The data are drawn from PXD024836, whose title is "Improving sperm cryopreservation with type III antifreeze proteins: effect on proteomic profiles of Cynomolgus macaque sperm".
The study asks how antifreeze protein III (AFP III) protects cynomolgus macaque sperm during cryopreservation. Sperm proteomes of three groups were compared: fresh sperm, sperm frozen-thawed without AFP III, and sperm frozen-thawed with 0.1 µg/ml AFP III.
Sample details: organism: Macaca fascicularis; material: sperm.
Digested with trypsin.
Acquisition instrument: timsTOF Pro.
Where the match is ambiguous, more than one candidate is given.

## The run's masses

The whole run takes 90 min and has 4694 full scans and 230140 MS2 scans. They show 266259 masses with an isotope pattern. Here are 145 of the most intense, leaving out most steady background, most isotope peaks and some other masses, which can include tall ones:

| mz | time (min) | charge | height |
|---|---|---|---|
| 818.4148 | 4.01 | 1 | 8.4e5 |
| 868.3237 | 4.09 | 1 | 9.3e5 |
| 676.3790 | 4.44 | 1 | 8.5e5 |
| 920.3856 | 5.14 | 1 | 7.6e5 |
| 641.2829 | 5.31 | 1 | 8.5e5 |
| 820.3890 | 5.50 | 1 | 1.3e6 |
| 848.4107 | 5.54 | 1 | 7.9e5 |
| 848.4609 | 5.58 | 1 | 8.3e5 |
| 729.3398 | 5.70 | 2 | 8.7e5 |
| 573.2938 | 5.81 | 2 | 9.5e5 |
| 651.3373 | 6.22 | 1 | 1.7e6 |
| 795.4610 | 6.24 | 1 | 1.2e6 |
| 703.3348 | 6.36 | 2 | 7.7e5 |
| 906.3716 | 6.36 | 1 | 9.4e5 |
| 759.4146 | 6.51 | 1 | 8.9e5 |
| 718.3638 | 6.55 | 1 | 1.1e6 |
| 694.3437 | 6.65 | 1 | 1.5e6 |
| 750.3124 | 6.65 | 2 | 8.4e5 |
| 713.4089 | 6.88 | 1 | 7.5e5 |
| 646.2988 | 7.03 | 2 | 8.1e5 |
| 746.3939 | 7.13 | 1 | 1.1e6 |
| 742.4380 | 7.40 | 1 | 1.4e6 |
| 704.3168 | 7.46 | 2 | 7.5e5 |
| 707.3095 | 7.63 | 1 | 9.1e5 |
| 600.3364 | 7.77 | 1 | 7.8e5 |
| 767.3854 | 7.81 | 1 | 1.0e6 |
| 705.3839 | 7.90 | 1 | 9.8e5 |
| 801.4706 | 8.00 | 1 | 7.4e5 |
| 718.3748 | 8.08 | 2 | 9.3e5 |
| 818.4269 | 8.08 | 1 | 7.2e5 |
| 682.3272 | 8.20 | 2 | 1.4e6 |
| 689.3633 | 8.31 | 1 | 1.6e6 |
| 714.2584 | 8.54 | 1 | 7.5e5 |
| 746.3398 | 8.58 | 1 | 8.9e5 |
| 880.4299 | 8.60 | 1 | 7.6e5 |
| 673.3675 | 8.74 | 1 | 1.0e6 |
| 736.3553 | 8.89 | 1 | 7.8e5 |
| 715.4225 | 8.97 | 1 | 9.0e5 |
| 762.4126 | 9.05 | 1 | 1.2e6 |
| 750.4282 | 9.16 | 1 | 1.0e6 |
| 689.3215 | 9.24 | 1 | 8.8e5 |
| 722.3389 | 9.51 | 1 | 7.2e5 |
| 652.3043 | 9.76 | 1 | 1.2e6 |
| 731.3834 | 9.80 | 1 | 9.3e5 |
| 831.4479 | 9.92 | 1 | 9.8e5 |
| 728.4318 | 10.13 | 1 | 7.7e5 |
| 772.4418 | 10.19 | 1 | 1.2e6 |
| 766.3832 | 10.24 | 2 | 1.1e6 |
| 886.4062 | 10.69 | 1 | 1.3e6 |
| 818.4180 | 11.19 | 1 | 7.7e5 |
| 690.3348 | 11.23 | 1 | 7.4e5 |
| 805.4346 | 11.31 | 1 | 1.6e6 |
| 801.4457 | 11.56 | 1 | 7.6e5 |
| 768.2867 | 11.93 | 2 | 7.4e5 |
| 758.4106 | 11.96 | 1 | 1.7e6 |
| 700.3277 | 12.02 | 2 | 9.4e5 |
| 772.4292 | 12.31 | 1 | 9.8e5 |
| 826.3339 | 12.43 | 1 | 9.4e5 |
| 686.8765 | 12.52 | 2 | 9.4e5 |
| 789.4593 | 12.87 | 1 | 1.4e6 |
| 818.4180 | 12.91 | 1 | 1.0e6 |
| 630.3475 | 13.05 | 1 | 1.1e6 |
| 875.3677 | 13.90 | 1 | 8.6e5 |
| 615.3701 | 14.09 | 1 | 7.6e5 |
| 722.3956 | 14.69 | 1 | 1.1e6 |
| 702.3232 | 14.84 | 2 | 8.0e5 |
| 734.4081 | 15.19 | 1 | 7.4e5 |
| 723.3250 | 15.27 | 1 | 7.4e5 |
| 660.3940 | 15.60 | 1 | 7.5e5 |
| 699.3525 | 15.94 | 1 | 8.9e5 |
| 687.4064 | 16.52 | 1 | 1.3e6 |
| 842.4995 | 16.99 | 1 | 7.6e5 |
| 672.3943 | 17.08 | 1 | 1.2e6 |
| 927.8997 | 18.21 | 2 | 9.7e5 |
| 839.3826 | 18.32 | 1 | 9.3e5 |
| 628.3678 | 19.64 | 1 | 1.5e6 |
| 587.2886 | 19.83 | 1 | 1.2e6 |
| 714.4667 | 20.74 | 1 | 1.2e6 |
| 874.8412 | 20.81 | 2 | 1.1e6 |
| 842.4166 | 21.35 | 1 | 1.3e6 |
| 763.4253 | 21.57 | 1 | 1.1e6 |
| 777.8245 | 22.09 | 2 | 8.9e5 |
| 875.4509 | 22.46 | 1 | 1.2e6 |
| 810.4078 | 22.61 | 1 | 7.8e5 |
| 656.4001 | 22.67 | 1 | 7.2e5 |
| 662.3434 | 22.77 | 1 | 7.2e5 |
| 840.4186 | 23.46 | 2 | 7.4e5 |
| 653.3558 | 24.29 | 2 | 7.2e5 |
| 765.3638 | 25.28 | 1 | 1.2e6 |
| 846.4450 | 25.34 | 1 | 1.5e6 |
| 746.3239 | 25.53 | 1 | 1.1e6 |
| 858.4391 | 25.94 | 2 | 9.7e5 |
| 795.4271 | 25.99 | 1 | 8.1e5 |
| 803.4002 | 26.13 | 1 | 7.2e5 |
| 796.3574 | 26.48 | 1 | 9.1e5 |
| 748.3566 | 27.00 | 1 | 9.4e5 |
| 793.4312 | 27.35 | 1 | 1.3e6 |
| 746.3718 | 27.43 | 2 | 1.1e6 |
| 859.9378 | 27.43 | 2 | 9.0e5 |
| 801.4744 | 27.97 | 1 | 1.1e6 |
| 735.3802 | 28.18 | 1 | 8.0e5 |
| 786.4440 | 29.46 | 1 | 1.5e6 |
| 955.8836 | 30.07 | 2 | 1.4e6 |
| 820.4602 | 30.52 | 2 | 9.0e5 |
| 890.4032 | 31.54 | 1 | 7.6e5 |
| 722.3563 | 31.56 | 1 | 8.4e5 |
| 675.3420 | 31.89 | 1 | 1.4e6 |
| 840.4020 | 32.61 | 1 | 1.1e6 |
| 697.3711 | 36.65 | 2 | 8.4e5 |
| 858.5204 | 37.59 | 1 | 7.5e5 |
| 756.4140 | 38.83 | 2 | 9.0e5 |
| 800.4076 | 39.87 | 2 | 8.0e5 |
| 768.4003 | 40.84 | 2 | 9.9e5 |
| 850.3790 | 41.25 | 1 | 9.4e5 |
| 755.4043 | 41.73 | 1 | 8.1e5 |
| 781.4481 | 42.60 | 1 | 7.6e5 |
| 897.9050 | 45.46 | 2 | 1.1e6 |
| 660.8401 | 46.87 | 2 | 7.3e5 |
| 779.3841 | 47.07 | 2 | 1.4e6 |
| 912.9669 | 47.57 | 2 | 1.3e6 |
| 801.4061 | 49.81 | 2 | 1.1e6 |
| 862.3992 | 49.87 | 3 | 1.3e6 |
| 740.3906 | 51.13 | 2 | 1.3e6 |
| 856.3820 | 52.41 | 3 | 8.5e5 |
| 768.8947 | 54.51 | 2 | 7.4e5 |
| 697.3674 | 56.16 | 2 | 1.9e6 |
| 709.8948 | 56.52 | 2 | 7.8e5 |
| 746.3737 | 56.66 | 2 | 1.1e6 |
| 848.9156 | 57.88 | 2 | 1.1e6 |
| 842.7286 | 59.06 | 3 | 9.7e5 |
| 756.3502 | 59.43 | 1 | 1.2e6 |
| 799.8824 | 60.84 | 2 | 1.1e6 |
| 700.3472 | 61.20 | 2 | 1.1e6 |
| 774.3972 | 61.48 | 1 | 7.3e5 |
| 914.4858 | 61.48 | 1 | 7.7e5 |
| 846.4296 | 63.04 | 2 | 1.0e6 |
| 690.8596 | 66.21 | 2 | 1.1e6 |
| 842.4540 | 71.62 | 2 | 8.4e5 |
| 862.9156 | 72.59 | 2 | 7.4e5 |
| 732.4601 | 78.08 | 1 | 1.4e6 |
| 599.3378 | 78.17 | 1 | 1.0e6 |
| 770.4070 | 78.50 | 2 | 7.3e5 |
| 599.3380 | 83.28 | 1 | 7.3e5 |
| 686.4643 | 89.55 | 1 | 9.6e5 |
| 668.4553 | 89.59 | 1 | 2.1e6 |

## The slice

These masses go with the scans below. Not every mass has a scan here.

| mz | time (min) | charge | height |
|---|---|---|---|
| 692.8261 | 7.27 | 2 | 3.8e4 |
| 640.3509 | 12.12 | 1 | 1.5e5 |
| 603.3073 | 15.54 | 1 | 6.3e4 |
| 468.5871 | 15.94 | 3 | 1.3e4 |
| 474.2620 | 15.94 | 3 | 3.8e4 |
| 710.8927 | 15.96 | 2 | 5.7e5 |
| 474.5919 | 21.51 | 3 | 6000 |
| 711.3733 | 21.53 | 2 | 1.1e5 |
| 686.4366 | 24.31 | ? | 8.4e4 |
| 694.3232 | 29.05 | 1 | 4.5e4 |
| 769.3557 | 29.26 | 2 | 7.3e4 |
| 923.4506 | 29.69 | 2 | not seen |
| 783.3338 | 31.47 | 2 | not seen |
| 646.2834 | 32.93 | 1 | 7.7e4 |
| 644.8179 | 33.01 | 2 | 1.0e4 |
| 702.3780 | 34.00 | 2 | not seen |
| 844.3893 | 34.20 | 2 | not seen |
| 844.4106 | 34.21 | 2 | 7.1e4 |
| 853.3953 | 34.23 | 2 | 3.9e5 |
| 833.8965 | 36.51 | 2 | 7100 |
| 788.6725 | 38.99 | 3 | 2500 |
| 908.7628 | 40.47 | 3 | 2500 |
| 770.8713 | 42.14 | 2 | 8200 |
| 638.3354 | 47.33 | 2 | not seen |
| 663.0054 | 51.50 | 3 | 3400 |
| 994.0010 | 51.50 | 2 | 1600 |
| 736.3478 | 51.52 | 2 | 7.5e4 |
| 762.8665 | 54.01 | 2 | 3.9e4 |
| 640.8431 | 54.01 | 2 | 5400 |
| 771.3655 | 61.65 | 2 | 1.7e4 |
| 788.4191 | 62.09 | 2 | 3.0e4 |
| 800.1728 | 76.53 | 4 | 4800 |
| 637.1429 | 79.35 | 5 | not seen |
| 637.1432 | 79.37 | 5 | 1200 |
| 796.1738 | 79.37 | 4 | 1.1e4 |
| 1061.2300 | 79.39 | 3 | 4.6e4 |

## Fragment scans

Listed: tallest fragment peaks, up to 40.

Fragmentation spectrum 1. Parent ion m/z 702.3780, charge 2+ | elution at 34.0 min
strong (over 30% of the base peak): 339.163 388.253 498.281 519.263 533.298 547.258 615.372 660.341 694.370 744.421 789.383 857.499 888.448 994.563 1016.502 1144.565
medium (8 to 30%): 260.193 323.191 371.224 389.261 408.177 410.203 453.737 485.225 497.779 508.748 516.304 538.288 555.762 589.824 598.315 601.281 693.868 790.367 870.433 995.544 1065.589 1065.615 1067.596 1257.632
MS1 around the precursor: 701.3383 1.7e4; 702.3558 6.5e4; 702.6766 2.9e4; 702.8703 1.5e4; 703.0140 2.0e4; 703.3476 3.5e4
Fragment matches:
y2	260.193
y3	388.253
y4	516.304
y5	615.372
y6	744.421
y7	857.499
y8	994.563
y8++	497.779
y9	1065.615
y9++	533.298
b3	339.163
b4	410.203
b5	547.258
b6	660.341
b7	789.383
b8	888.448
b9	1016.502
b9++	508.748
b10	1144.565
b11	1257.632
y3-NH3	371.224
b8-H2O	870.433
a5	519.263
p-NH3++	693.868
p-NH3++ M+1	694.370
Sequence: LN(-17.03)QAHLEVQQLK, low; else LNQ(-17.03)AHLEVQQLK, very low
The fragments leave the site open.

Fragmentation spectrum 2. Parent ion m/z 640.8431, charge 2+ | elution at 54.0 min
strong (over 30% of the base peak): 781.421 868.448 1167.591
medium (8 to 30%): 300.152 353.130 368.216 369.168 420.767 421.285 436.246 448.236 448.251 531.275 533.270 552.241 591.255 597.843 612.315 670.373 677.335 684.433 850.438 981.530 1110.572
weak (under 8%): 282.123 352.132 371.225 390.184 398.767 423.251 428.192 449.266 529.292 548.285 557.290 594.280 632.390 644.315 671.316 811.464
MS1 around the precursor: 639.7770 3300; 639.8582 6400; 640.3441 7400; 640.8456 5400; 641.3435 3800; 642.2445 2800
Fragment matches:
y4	448.251
y7	781.421
y8	868.448
y9	981.530
y10	1110.572
y11	1167.591
b3	300.152
b6	557.290
b7	670.373
y8-H2O	850.438
a6	529.292
internal LSGL	371.225
Sequence: LGELSGLYMGLK, high

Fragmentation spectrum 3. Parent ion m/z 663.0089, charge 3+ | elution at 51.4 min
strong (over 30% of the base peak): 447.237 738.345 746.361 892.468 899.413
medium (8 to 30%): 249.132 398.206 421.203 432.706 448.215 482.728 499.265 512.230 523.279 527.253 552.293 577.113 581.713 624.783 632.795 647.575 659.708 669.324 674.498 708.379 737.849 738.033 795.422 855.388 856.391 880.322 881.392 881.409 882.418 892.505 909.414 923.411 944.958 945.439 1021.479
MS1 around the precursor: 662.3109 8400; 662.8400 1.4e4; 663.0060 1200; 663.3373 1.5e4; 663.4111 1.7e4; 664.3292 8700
Fragment matches:
y4	552.293
y6	708.379
y7	795.422
y7++	398.206
y8	892.468
b4	527.253
b6	669.324
b8	899.413
b8-H2O	881.409
b16-H2O++	855.388
Sequence: EFLHAAETPVPSVGEYLK, fairly high

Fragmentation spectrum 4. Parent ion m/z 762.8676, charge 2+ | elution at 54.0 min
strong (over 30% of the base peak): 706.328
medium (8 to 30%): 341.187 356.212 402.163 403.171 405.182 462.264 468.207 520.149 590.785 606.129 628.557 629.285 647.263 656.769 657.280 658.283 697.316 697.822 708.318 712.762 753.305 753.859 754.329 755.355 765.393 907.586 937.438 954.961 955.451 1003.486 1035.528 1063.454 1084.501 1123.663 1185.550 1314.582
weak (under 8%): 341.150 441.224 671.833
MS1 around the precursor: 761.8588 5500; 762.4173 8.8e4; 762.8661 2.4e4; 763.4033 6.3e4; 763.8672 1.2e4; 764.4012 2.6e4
Fragment matches:
y4	462.264
y8	937.438
y9	1084.501
y10	1185.550
y11	1314.582
y12++	706.328
b4	441.224
b9	1063.454
y12-H2O++	697.316
y12-NH3++	697.822
p-H2O++	753.859
Sequence: IPETFNMTEIMAK, fairly high

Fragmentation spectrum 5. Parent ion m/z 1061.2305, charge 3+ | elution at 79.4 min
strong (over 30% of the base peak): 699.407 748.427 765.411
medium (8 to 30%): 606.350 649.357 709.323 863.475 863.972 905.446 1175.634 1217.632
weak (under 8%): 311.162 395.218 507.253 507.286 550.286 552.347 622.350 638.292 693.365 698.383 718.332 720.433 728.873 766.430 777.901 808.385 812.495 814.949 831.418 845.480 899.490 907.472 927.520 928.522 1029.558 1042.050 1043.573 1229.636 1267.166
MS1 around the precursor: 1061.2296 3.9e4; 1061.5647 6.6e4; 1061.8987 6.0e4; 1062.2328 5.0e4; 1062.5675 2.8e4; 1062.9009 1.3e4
Fragment matches:
y6	699.407
y7	812.495
y8	927.520
y10	1175.634
y14++	765.411
y15++	814.949
y16++	863.475
y24++	1217.632
y25++	1267.166
b7	550.286
b8	649.357
b9	748.427
b10	845.480
b12	1043.573
a9	720.433
internal PPTGPG	507.253
internal PAPAAV	507.286
y16++ M+1	863.972
Sequence: AAPAPAAVVPPTGPGMAPVPTGVFTDIPISNIR, fairly high

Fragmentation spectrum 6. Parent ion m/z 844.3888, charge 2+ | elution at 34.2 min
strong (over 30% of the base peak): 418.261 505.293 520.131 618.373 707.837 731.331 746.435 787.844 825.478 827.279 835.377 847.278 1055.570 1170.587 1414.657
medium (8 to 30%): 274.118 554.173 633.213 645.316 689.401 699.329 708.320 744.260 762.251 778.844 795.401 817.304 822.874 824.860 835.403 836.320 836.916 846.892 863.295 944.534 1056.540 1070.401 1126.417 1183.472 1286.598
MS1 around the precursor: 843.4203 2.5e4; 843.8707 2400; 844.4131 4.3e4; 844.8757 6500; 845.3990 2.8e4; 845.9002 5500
Fragment matches:
y4	418.261
y5	505.293
y6	618.373
y7	689.401
y8	746.435
y10	944.534
y11	1055.570
y12	1170.587
y14	1414.657
y14++	707.837
y15++	787.844
b2	274.118
b5	633.213
b6	744.260
b10	1070.401
b11	1183.472
y9-H2O	825.478
y14-NH3++	699.329
y15-H2O++	778.844
b7-H2O	827.279
p-H2O++	835.377
internal C(+57.02)EDD	520.131
Sequence: LC(+57.02)EDDE(-18.01)TPGALSGLTK, very low; else LC(+57.02)EDDET(-18.01)PGALSGLTK, very low
The fragments leave the site open.

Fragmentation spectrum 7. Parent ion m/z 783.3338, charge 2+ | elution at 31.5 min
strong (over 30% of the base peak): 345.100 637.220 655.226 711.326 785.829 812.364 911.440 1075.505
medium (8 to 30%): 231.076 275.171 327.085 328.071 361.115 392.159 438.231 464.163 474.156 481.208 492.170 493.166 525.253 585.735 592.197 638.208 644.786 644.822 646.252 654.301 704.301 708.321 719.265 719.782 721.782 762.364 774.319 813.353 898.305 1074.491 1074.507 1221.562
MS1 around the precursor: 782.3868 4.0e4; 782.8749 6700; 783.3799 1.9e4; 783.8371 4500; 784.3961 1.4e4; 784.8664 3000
Fragment matches:
y3	275.171
y4	438.231
y5	525.253
y6	654.301
y7	711.326
y8	812.364
y9	911.440
y10	1074.507
y11	1221.562
b3	345.100
b4	492.170
b5	655.226
b3-H2O	327.085
b3-NH3	328.071
b4-H2O	474.156
b5-H2O	637.220
b5-NH3	638.208
p-H2O++	774.319
Sequence: DNDFYVTGESYAGK, high

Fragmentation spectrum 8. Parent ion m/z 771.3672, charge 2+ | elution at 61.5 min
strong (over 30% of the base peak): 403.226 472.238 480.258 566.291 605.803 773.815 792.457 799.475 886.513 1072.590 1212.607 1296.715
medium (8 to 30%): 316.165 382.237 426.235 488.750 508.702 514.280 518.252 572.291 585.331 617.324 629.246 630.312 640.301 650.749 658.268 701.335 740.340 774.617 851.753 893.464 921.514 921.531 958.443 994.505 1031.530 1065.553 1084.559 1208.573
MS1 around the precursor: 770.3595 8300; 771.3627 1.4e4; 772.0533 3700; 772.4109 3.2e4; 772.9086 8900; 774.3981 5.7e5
Fragment matches:
y3	403.226
y4	566.291
y6	792.457
b8-H2O	958.443
Sequence: EGC(+57.02)FQQLLYDIR, low

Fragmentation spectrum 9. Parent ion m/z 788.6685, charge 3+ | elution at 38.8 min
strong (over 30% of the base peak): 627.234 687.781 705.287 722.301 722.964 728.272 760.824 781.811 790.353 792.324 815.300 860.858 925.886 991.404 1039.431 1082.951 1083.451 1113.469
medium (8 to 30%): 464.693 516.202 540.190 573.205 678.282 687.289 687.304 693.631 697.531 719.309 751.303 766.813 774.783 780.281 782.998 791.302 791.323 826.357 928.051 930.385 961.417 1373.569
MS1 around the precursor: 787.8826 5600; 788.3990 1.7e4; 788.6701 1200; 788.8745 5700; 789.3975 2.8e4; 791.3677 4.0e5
Fragment matches:
y4	540.190
y5	627.234
y6	728.272
y7	815.300
y8++	464.693
y10	1113.469
y12	1373.569
y12++	687.304
y13++	760.824
y15++	860.858
y18++	1039.431
y19++	1082.951
y19+++	722.301
b9	991.404
y12-H2O++	678.282
p-NH3+++	782.998
internal PMEAEF	705.287
y19++ M+1	1083.451
Sequence: AQSPMEAEFPYGQLSTSC(+57.02)HSH, high

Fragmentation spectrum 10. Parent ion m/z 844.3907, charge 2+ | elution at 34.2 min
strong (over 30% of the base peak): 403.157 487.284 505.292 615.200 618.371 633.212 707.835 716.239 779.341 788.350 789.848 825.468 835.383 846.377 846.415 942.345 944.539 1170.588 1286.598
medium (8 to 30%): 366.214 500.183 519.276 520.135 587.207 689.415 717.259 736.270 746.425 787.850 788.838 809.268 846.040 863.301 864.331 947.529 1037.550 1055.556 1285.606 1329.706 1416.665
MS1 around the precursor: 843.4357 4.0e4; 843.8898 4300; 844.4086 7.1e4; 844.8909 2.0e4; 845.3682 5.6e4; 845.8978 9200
Fragment matches:
y5	505.292
y6	618.371
y7	689.415
y8	746.425
y10	944.539
y11	1055.556
y12	1170.588
y13	1285.606
y14++	707.835
y15++	787.850
b3	403.157
b5	633.212
b8	942.345
y5-H2O	487.284
y9-H2O	825.468
y11-H2O	1037.550
y11-H2O++	519.276
y15-NH3++	779.341
b4-H2O	500.183
b5-H2O	615.200
p-H2O++	835.383
Sequence: LC(+57.02)EDDE(-18.01)TPGALSGLTK, medium

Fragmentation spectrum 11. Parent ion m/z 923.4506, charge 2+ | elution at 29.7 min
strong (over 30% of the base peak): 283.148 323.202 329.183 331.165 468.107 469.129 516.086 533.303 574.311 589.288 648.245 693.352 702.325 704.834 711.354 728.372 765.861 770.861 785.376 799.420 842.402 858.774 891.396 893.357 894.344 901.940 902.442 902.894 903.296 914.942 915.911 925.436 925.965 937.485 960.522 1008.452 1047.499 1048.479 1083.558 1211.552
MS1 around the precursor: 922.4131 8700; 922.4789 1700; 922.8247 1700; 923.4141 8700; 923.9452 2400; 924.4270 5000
Fragment matches: nothing assigned
Sequence: none found

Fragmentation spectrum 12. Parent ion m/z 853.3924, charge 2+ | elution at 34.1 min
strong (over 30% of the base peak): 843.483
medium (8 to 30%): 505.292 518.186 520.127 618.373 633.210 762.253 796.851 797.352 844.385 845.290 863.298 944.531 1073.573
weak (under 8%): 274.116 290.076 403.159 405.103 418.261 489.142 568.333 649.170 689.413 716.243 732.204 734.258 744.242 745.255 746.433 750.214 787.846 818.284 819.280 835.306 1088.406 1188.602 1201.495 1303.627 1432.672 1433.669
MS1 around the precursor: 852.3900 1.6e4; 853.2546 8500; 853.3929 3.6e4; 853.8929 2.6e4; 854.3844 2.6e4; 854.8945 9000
Fragment matches:
y4	418.261
y5	505.292
y6	618.373
y7	689.413
y8	746.433
y9	843.483
y10	944.531
y11	1073.573
y12	1188.602
y13	1303.627
y14	1432.672
y15++	796.851
b2	274.116
b3	403.159
b4	518.186
b5	633.210
b6	762.253
b7	863.298
b10	1088.406
b11	1201.495
y15-H2O++	787.846
b6-H2O	744.242
b7-H2O	845.290
a6	734.258
a7	835.306
p-H2O++	844.385
internal C(+57.02)E	290.076
internal C(+57.02)ED	405.103
internal EDDE	489.142
internal C(+57.02)EDD	520.127
y15++ M+1	797.352
y14 M+1	1433.669
Sequence: LC(+57.02)EDDETPGALSGLTK, high

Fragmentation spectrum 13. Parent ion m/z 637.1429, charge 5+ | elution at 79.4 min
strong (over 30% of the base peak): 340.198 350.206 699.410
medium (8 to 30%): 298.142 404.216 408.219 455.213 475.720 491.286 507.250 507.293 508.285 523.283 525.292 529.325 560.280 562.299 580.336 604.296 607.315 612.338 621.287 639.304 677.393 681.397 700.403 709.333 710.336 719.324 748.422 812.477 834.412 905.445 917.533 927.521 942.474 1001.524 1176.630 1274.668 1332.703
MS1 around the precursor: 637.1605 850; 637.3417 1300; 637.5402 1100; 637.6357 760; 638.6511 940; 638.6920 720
Same neutral mass as scan 5, in a different charge state and at about the same time. Recurring here: that scan's b9, y6, y7 and y8.
Fragment matches:
y6	699.410
y6++	350.206
y7	812.477
y8	927.521
b5	408.219
b9	748.422
y6-H2O	681.397
internal PPTGPG	507.250
Sequence: AAPAPAAVVPPTGPGMAPVPTGVFTDIPISNIR, low

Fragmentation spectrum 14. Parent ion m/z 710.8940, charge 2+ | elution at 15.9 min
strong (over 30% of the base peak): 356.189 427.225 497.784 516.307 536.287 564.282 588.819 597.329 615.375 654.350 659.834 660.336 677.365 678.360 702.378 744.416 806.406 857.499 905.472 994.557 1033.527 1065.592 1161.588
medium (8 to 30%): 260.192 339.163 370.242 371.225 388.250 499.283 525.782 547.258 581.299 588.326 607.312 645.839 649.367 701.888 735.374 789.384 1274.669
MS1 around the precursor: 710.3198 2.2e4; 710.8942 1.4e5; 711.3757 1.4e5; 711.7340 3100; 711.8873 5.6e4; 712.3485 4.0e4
Fragment matches:
y2	260.192
y3	388.250
y4	516.307
y5	615.375
y6	744.416
y7	857.499
y8	994.557
y8++	497.784
y9	1065.592
y10++	597.329
y11++	654.350
b3	356.189
b4	427.225
b5	564.282
b6	677.365
b7	806.406
b8	905.472
b9	1033.527
b10	1161.588
b10++	581.299
b11	1274.669
y3-H2O	370.242
y3-NH3	371.225
y4-NH3	499.283
y10-H2O++	588.326
y10-NH3++	588.819
y11-NH3++	645.839
b3-NH3	339.163
b5-NH3	547.258
b6-NH3	660.336
b7-NH3	789.384
a5	536.287
a6	649.367
p-H2O++	701.888
p-NH3++	702.378
Sequence: LNQAHLEVQQLK, high

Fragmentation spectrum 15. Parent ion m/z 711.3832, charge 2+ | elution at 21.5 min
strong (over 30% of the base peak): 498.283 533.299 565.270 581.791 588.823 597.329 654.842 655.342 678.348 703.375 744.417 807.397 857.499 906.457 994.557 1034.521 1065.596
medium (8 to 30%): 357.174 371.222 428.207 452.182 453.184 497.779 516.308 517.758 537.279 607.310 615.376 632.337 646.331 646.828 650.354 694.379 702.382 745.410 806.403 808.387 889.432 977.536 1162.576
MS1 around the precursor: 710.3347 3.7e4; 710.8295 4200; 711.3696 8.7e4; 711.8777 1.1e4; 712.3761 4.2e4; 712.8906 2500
Compared with scan 14, the neutral mass is about 0.98 Da heavier. Recurring here: that scan's y4, y5, y6, y7, y8, y8++, y9 and y10++. Shifted by that mass: that scan's b3 to 357.174, b4 to 428.207, b5 to 565.270, b6 to 678.348, b7 to 807.397.
Fragment matches:
y4	516.308
y5	615.376
y6	744.417
y7	857.499
y8	994.557
y8++	497.779
y9	1065.596
y9++	533.299
y10++	597.329
y11++	654.842
b3	357.174
b4	428.207
b5	565.270
b6	678.348
b7	807.397
b8	906.457
b9	1034.521
b9++	517.758
b10	1162.576
b10++	581.791
y3-NH3	371.222
y8-NH3	977.536
y10-NH3++	588.823
y11-NH3++	646.331
b8-NH3	889.432
a6	650.354
p-H2O++	702.382
internal N(+0.98)QAH	452.182
y11-NH3++ M+1	646.828
y11++ M+1	655.342
Sequence: LN(+0.98)QAHLEVQQLK, high

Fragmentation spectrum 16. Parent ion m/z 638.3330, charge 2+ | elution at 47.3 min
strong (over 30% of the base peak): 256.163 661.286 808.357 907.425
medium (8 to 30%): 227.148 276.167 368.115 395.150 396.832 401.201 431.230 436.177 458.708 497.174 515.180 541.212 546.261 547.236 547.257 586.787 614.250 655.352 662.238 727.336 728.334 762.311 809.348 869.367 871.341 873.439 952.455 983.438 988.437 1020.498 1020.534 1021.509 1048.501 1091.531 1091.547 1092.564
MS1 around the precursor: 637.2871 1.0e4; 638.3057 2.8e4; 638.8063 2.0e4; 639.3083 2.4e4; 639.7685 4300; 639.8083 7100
Fragment matches:
y4	546.261
y5	661.286
y6	808.357
y7	907.425
y8	1020.498
y9	1091.547
b3	256.163
y2-H2O	276.167
internal DHD	368.115
internal FDHD	515.180
y8 M+1	1021.509
Sequence: LAAIVFDHDFK, high

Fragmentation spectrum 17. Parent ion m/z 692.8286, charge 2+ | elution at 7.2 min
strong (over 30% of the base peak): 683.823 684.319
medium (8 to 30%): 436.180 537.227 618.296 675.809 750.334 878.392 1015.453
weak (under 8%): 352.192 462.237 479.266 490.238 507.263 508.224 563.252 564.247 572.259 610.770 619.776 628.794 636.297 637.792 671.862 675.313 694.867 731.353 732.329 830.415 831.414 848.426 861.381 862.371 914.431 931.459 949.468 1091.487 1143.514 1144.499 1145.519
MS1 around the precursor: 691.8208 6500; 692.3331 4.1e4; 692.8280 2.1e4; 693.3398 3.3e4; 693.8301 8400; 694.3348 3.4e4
Fragment matches:
y3	436.180
y4	537.227
y5	636.297
y6	750.334
y7	878.392
y8	1015.453
y8++	508.224
y9	1143.514
y9++	572.259
y10++	628.794
b4	507.263
b7	848.426
b8	949.468
b10++	619.776
y7-NH3	861.381
y9-H2O++	563.252
b3-H2O	352.192
b4-NH3	490.238
b5-NH3	618.296
b6-H2O	731.353
b6-NH3	732.329
b7-H2O	830.415
b7-NH3	831.414
b8-H2O	931.459
b9-H2O	1091.487
b10-H2O++	610.770
a4	479.266
p-H2O++	683.823
p-NH3++	684.319
Sequence: QLQHQNVTC(+57.02)EK, high

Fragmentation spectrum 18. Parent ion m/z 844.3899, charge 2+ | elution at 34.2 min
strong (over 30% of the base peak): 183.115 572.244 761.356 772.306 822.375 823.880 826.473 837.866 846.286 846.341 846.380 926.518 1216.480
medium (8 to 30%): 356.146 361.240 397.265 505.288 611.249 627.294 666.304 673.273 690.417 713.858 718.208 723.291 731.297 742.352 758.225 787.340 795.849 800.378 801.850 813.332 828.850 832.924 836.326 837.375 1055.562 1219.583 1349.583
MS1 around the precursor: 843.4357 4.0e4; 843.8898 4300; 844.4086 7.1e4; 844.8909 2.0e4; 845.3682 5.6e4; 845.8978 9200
Fragment matches: nothing assigned
Sequence: unknown

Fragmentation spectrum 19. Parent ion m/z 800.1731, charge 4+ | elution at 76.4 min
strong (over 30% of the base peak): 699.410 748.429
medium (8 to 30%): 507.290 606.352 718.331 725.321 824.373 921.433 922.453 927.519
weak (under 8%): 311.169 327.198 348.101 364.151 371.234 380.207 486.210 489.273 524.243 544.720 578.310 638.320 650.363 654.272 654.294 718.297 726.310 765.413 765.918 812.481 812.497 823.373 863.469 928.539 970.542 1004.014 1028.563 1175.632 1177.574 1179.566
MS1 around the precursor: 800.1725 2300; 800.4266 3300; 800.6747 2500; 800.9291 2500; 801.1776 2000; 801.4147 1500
Against scan 5, this peptide measures about 15.99 Da heavier. The peaks in common include scan 5's b9, y6, y7, y8, y10, y14++ and y16++.
Fragment matches:
y4	489.273
y6	699.410
y7	812.497
y8	927.519
y9	1028.563
y10	1175.632
y14++	765.413
y16++	863.469
b4	311.169
b9	748.429
internal PAPAAV	507.290
y14++ M+1	765.918
Sequence: AAPAPAAVVPPTGPGM(+15.99)APVPTGVFTDIPISNIR, fairly high

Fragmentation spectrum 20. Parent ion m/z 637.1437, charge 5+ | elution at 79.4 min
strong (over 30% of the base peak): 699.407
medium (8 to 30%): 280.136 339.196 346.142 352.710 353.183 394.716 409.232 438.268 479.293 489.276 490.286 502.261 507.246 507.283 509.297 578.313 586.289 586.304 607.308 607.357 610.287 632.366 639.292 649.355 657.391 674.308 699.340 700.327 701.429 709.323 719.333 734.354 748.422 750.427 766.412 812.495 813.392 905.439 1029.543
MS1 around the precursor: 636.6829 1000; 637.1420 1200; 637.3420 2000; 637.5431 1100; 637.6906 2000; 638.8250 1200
Same neutral mass as scan 5, at another charge and at about the same time. Recurring here: that scan's b8, b9, y6 and y7.
Fragment matches:
y4	489.276
y6	699.407
y7	812.495
b8	649.355
b9	748.422
internal PAAV	339.196
internal PAAVV	438.268
internal PTGVF	502.261
internal PAPAAV	507.283
Sequence: AAPAPAAVVPPTGPGMAPVPTGVFTDIPISNIR, low

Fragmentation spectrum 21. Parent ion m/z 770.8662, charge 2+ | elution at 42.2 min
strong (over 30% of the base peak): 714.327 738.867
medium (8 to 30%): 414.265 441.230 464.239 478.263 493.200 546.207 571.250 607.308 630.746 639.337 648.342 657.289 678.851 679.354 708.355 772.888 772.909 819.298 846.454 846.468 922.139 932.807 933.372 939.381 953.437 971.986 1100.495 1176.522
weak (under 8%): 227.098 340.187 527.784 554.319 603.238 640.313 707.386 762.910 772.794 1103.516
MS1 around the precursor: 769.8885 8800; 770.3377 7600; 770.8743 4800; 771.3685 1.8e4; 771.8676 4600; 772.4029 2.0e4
Against scan 4, the neutral mass is about 16.00 Da heavier. The peaks in common include that scan's b4. Moved by the same mass, divided by the ion's charge: scan 4's y4 to 478.263, y8 to 953.437, y9 to 1100.495, y12++ to 714.327.
Fragment matches:
y4	478.263
y5	607.308
y6	708.355
y8	953.437
y9	1100.495
y12++	714.327
b3	340.187
b4	441.230
y4-CH4SO	414.265
y11-NH3++	657.289
p-CH4SO++	738.867
Sequence: IPETFNMTEIM(+15.99)AK, high

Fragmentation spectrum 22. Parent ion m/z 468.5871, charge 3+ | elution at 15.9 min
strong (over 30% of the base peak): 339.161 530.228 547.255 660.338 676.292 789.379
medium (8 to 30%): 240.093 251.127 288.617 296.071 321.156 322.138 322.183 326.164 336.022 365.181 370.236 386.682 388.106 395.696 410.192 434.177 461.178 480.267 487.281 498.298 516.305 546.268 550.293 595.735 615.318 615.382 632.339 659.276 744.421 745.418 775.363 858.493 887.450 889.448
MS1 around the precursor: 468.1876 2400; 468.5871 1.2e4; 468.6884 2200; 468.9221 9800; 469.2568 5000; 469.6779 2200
Fragment matches:
y4	516.305
y5	615.382
y6	744.421
b3	339.161
b4	410.192
b5	547.255
b6	660.338
b7	789.379
y4-H2O	498.298
b3-H2O	321.156
b3-NH3	322.138
b5-NH3	530.228
b7-NH3++	386.682
internal AHL	322.183
Sequence: LN(-17.03)QAHLEVQQLK, very low; else LNQ(-17.03)AHLEVQQLK, very low
The fragments leave the site open.

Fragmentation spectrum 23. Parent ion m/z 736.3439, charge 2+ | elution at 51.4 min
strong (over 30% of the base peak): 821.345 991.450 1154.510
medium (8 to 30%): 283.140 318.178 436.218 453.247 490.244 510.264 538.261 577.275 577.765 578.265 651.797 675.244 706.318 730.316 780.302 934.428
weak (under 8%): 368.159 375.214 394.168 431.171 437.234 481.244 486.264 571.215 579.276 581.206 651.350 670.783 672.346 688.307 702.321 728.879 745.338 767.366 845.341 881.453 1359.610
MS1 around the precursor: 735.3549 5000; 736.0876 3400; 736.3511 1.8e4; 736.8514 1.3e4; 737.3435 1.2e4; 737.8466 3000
Fragment matches:
y4	490.244
y5	577.275
y6	706.318
y7	821.345
y8	934.428
y9	991.450
y10	1154.510
y10++	577.765
b3	318.178
b4	481.244
b5	538.261
b6	651.350
y6-H2O	688.307
a4	453.247
a5	510.264
internal GFY	368.159
internal SDLD	431.171
Sequence: LGFYGLDESDLDK, high

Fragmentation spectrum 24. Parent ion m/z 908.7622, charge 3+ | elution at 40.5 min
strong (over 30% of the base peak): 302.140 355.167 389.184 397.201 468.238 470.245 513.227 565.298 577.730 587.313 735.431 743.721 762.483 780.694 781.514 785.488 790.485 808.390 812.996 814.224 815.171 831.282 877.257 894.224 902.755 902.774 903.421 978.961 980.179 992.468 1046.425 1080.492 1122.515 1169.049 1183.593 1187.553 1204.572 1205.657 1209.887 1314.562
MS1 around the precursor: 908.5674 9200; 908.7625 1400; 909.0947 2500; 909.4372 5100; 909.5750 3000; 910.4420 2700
Fragment matches: nothing assigned
Sequence: unassigned

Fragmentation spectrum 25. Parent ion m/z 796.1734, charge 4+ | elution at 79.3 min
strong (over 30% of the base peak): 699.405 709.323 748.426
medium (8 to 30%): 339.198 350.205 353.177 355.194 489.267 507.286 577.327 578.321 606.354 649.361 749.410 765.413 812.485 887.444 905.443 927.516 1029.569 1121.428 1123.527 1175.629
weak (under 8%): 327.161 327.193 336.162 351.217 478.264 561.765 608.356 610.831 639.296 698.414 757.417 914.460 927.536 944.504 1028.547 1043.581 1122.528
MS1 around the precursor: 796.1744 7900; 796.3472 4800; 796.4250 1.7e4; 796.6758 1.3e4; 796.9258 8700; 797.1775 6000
The same neutral mass as scan 5, in a different charge state and at about the same time. The peaks in common include that scan's b8, b9, b12, y6, y7, y8, y10 and y14++.
Fragment matches:
y4	489.267
y6	699.405
y6++	350.205
y7	812.485
y8	927.516
y10	1175.629
y14++	765.413
b8	649.361
b9	748.426
b12	1043.581
internal PAAV	339.198
internal PPTG	353.177
internal VPTG	355.194
internal PAPAAV	507.286
Sequence: AAPAPAAVVPPTGPGMAPVPTGVFTDIPISNIR, fairly high

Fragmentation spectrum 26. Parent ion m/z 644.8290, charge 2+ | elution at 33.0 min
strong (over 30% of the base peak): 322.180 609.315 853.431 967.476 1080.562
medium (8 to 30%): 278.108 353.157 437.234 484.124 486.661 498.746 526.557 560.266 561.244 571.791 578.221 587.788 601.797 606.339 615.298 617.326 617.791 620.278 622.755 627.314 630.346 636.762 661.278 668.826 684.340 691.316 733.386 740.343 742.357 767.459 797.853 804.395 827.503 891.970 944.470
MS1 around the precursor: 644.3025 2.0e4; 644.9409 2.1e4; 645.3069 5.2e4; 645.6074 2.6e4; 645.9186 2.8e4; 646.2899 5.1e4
Fragment matches:
y6	740.343
y7	853.431
y8	967.476
y9	1080.562
y10++	609.315
b3	322.180
b6	606.339
b10++	571.791
Sequence: AHLNLGPYEFK, high

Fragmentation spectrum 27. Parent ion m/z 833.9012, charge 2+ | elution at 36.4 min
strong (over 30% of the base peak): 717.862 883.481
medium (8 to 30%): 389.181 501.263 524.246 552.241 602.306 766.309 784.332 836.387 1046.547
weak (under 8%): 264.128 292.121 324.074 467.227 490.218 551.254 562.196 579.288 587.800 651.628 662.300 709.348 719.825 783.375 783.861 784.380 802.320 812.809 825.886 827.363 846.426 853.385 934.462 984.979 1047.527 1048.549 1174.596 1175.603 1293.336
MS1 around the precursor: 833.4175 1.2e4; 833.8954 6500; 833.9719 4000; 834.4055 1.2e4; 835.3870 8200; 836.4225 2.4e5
Fragment matches:
y4	501.263
y5	602.306
y8	883.481
y9	1046.547
y10	1174.596
y10++	587.800
y12++	717.862
y13++	783.375
b6	784.332
y10-NH3++	579.288
y12-NH3++	709.348
b6-H2O	766.309
internal PYQ	389.181
internal PYQY	552.241
y10 M+1	1175.603
Sequence: TMPYQYPALTPEQK, high

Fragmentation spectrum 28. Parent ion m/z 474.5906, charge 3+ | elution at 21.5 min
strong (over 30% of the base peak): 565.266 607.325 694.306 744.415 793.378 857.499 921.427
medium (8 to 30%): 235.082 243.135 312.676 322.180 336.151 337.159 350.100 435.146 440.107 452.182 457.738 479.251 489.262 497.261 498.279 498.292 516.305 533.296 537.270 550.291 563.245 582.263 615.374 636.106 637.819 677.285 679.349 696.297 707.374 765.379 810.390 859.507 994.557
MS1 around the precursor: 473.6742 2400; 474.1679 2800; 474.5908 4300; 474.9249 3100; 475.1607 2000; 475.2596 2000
The same neutral mass as scan 15, at another charge and at about the same time. Recurring here: that scan's b5, y4, y5, y6, y7, y8 and y9++.
Fragment matches:
y4	516.305
y5	615.374
y6	744.415
y7	857.499
y8	994.557
y9++	533.296
b5	565.266
a5	537.270
internal QAH	337.159
internal N(+0.98)QAH	452.182
Sequence: LN(+0.98)QAHLEVQQLK, fairly high; else LNQ(+0.98)AHLEVQQLK, very low
The fragments leave the site open.

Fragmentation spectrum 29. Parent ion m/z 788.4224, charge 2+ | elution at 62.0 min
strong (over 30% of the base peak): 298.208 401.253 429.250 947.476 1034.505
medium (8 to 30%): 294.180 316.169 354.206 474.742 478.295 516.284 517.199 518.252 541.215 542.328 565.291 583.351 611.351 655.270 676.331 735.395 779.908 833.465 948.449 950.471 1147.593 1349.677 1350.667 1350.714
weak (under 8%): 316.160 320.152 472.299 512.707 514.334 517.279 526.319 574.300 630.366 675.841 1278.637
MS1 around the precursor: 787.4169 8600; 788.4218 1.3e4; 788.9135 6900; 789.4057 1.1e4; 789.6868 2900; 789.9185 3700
Fragment matches:
y2	294.180
y4	478.295
y6	735.395
y8	947.476
y9	1034.505
y10	1147.593
y10++	574.300
y11	1278.637
y12	1349.677
b3	298.208
b4	429.250
b5	542.328
y10-H2O++	565.291
b6-H2O	611.351
a4	401.253
p-NH3++	779.908
internal IAM	316.169
Sequence: IIAMLSPDEQALFK, high

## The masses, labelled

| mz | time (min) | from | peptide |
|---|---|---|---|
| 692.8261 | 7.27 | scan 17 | QLQHQNVTC(+57.02)EK |
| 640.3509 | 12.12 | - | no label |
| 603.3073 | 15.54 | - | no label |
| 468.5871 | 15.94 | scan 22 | LN(-17.03)QAHLEVQQLK (only a guess) |
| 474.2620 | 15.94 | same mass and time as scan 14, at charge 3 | LNQAHLEVQQLK |
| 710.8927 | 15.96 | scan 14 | LNQAHLEVQQLK |
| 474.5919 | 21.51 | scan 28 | LN(+0.98)QAHLEVQQLK (site uncertain) |
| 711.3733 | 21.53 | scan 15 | LN(+0.98)QAHLEVQQLK |
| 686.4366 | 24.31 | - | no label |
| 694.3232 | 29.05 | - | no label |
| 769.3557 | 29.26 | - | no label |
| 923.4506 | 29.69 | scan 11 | no label |
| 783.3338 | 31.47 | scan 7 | DNDFYVTGESYAGK |
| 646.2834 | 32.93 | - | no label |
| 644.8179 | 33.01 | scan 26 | AHLNLGPYEFK |
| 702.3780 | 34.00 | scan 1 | LN(-17.03)QAHLEVQQLK (only a guess) |
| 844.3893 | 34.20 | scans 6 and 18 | LC(+57.02)EDDE(-18.01)TPGALSGLTK (only a guess) |
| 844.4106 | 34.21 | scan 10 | LC(+57.02)EDDE(-18.01)TPGALSGLTK (uncertain) |
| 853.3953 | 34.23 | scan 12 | LC(+57.02)EDDETPGALSGLTK |
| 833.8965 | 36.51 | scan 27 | TMPYQYPALTPEQK |
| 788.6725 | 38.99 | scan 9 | AQSPMEAEFPYGQLSTSC(+57.02)HSH |
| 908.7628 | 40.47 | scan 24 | no label |
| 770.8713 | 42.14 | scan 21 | IPETFNMTEIM(+15.99)AK |
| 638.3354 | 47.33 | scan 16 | LAAIVFDHDFK |
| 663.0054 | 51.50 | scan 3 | EFLHAAETPVPSVGEYLK |
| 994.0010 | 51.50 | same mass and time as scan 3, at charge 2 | EFLHAAETPVPSVGEYLK |
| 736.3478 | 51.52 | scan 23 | LGFYGLDESDLDK |
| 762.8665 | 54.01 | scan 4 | IPETFNMTEIMAK |
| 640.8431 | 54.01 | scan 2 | LGELSGLYMGLK |
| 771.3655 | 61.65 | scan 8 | EGC(+57.02)FQQLLYDIR (only a guess) |
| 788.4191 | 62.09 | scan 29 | IIAMLSPDEQALFK |
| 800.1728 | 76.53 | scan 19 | AAPAPAAVVPPTGPGM(+15.99)APVPTGVFTDIPISNIR |
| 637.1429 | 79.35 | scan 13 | AAPAPAAVVPPTGPGMAPVPTGVFTDIPISNIR (uncertain) |
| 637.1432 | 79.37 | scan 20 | AAPAPAAVVPPTGPGMAPVPTGVFTDIPISNIR (uncertain) |
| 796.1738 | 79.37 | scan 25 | AAPAPAAVVPPTGPGMAPVPTGVFTDIPISNIR |
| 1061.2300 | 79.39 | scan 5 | AAPAPAAVVPPTGPGMAPVPTGVFTDIPISNIR |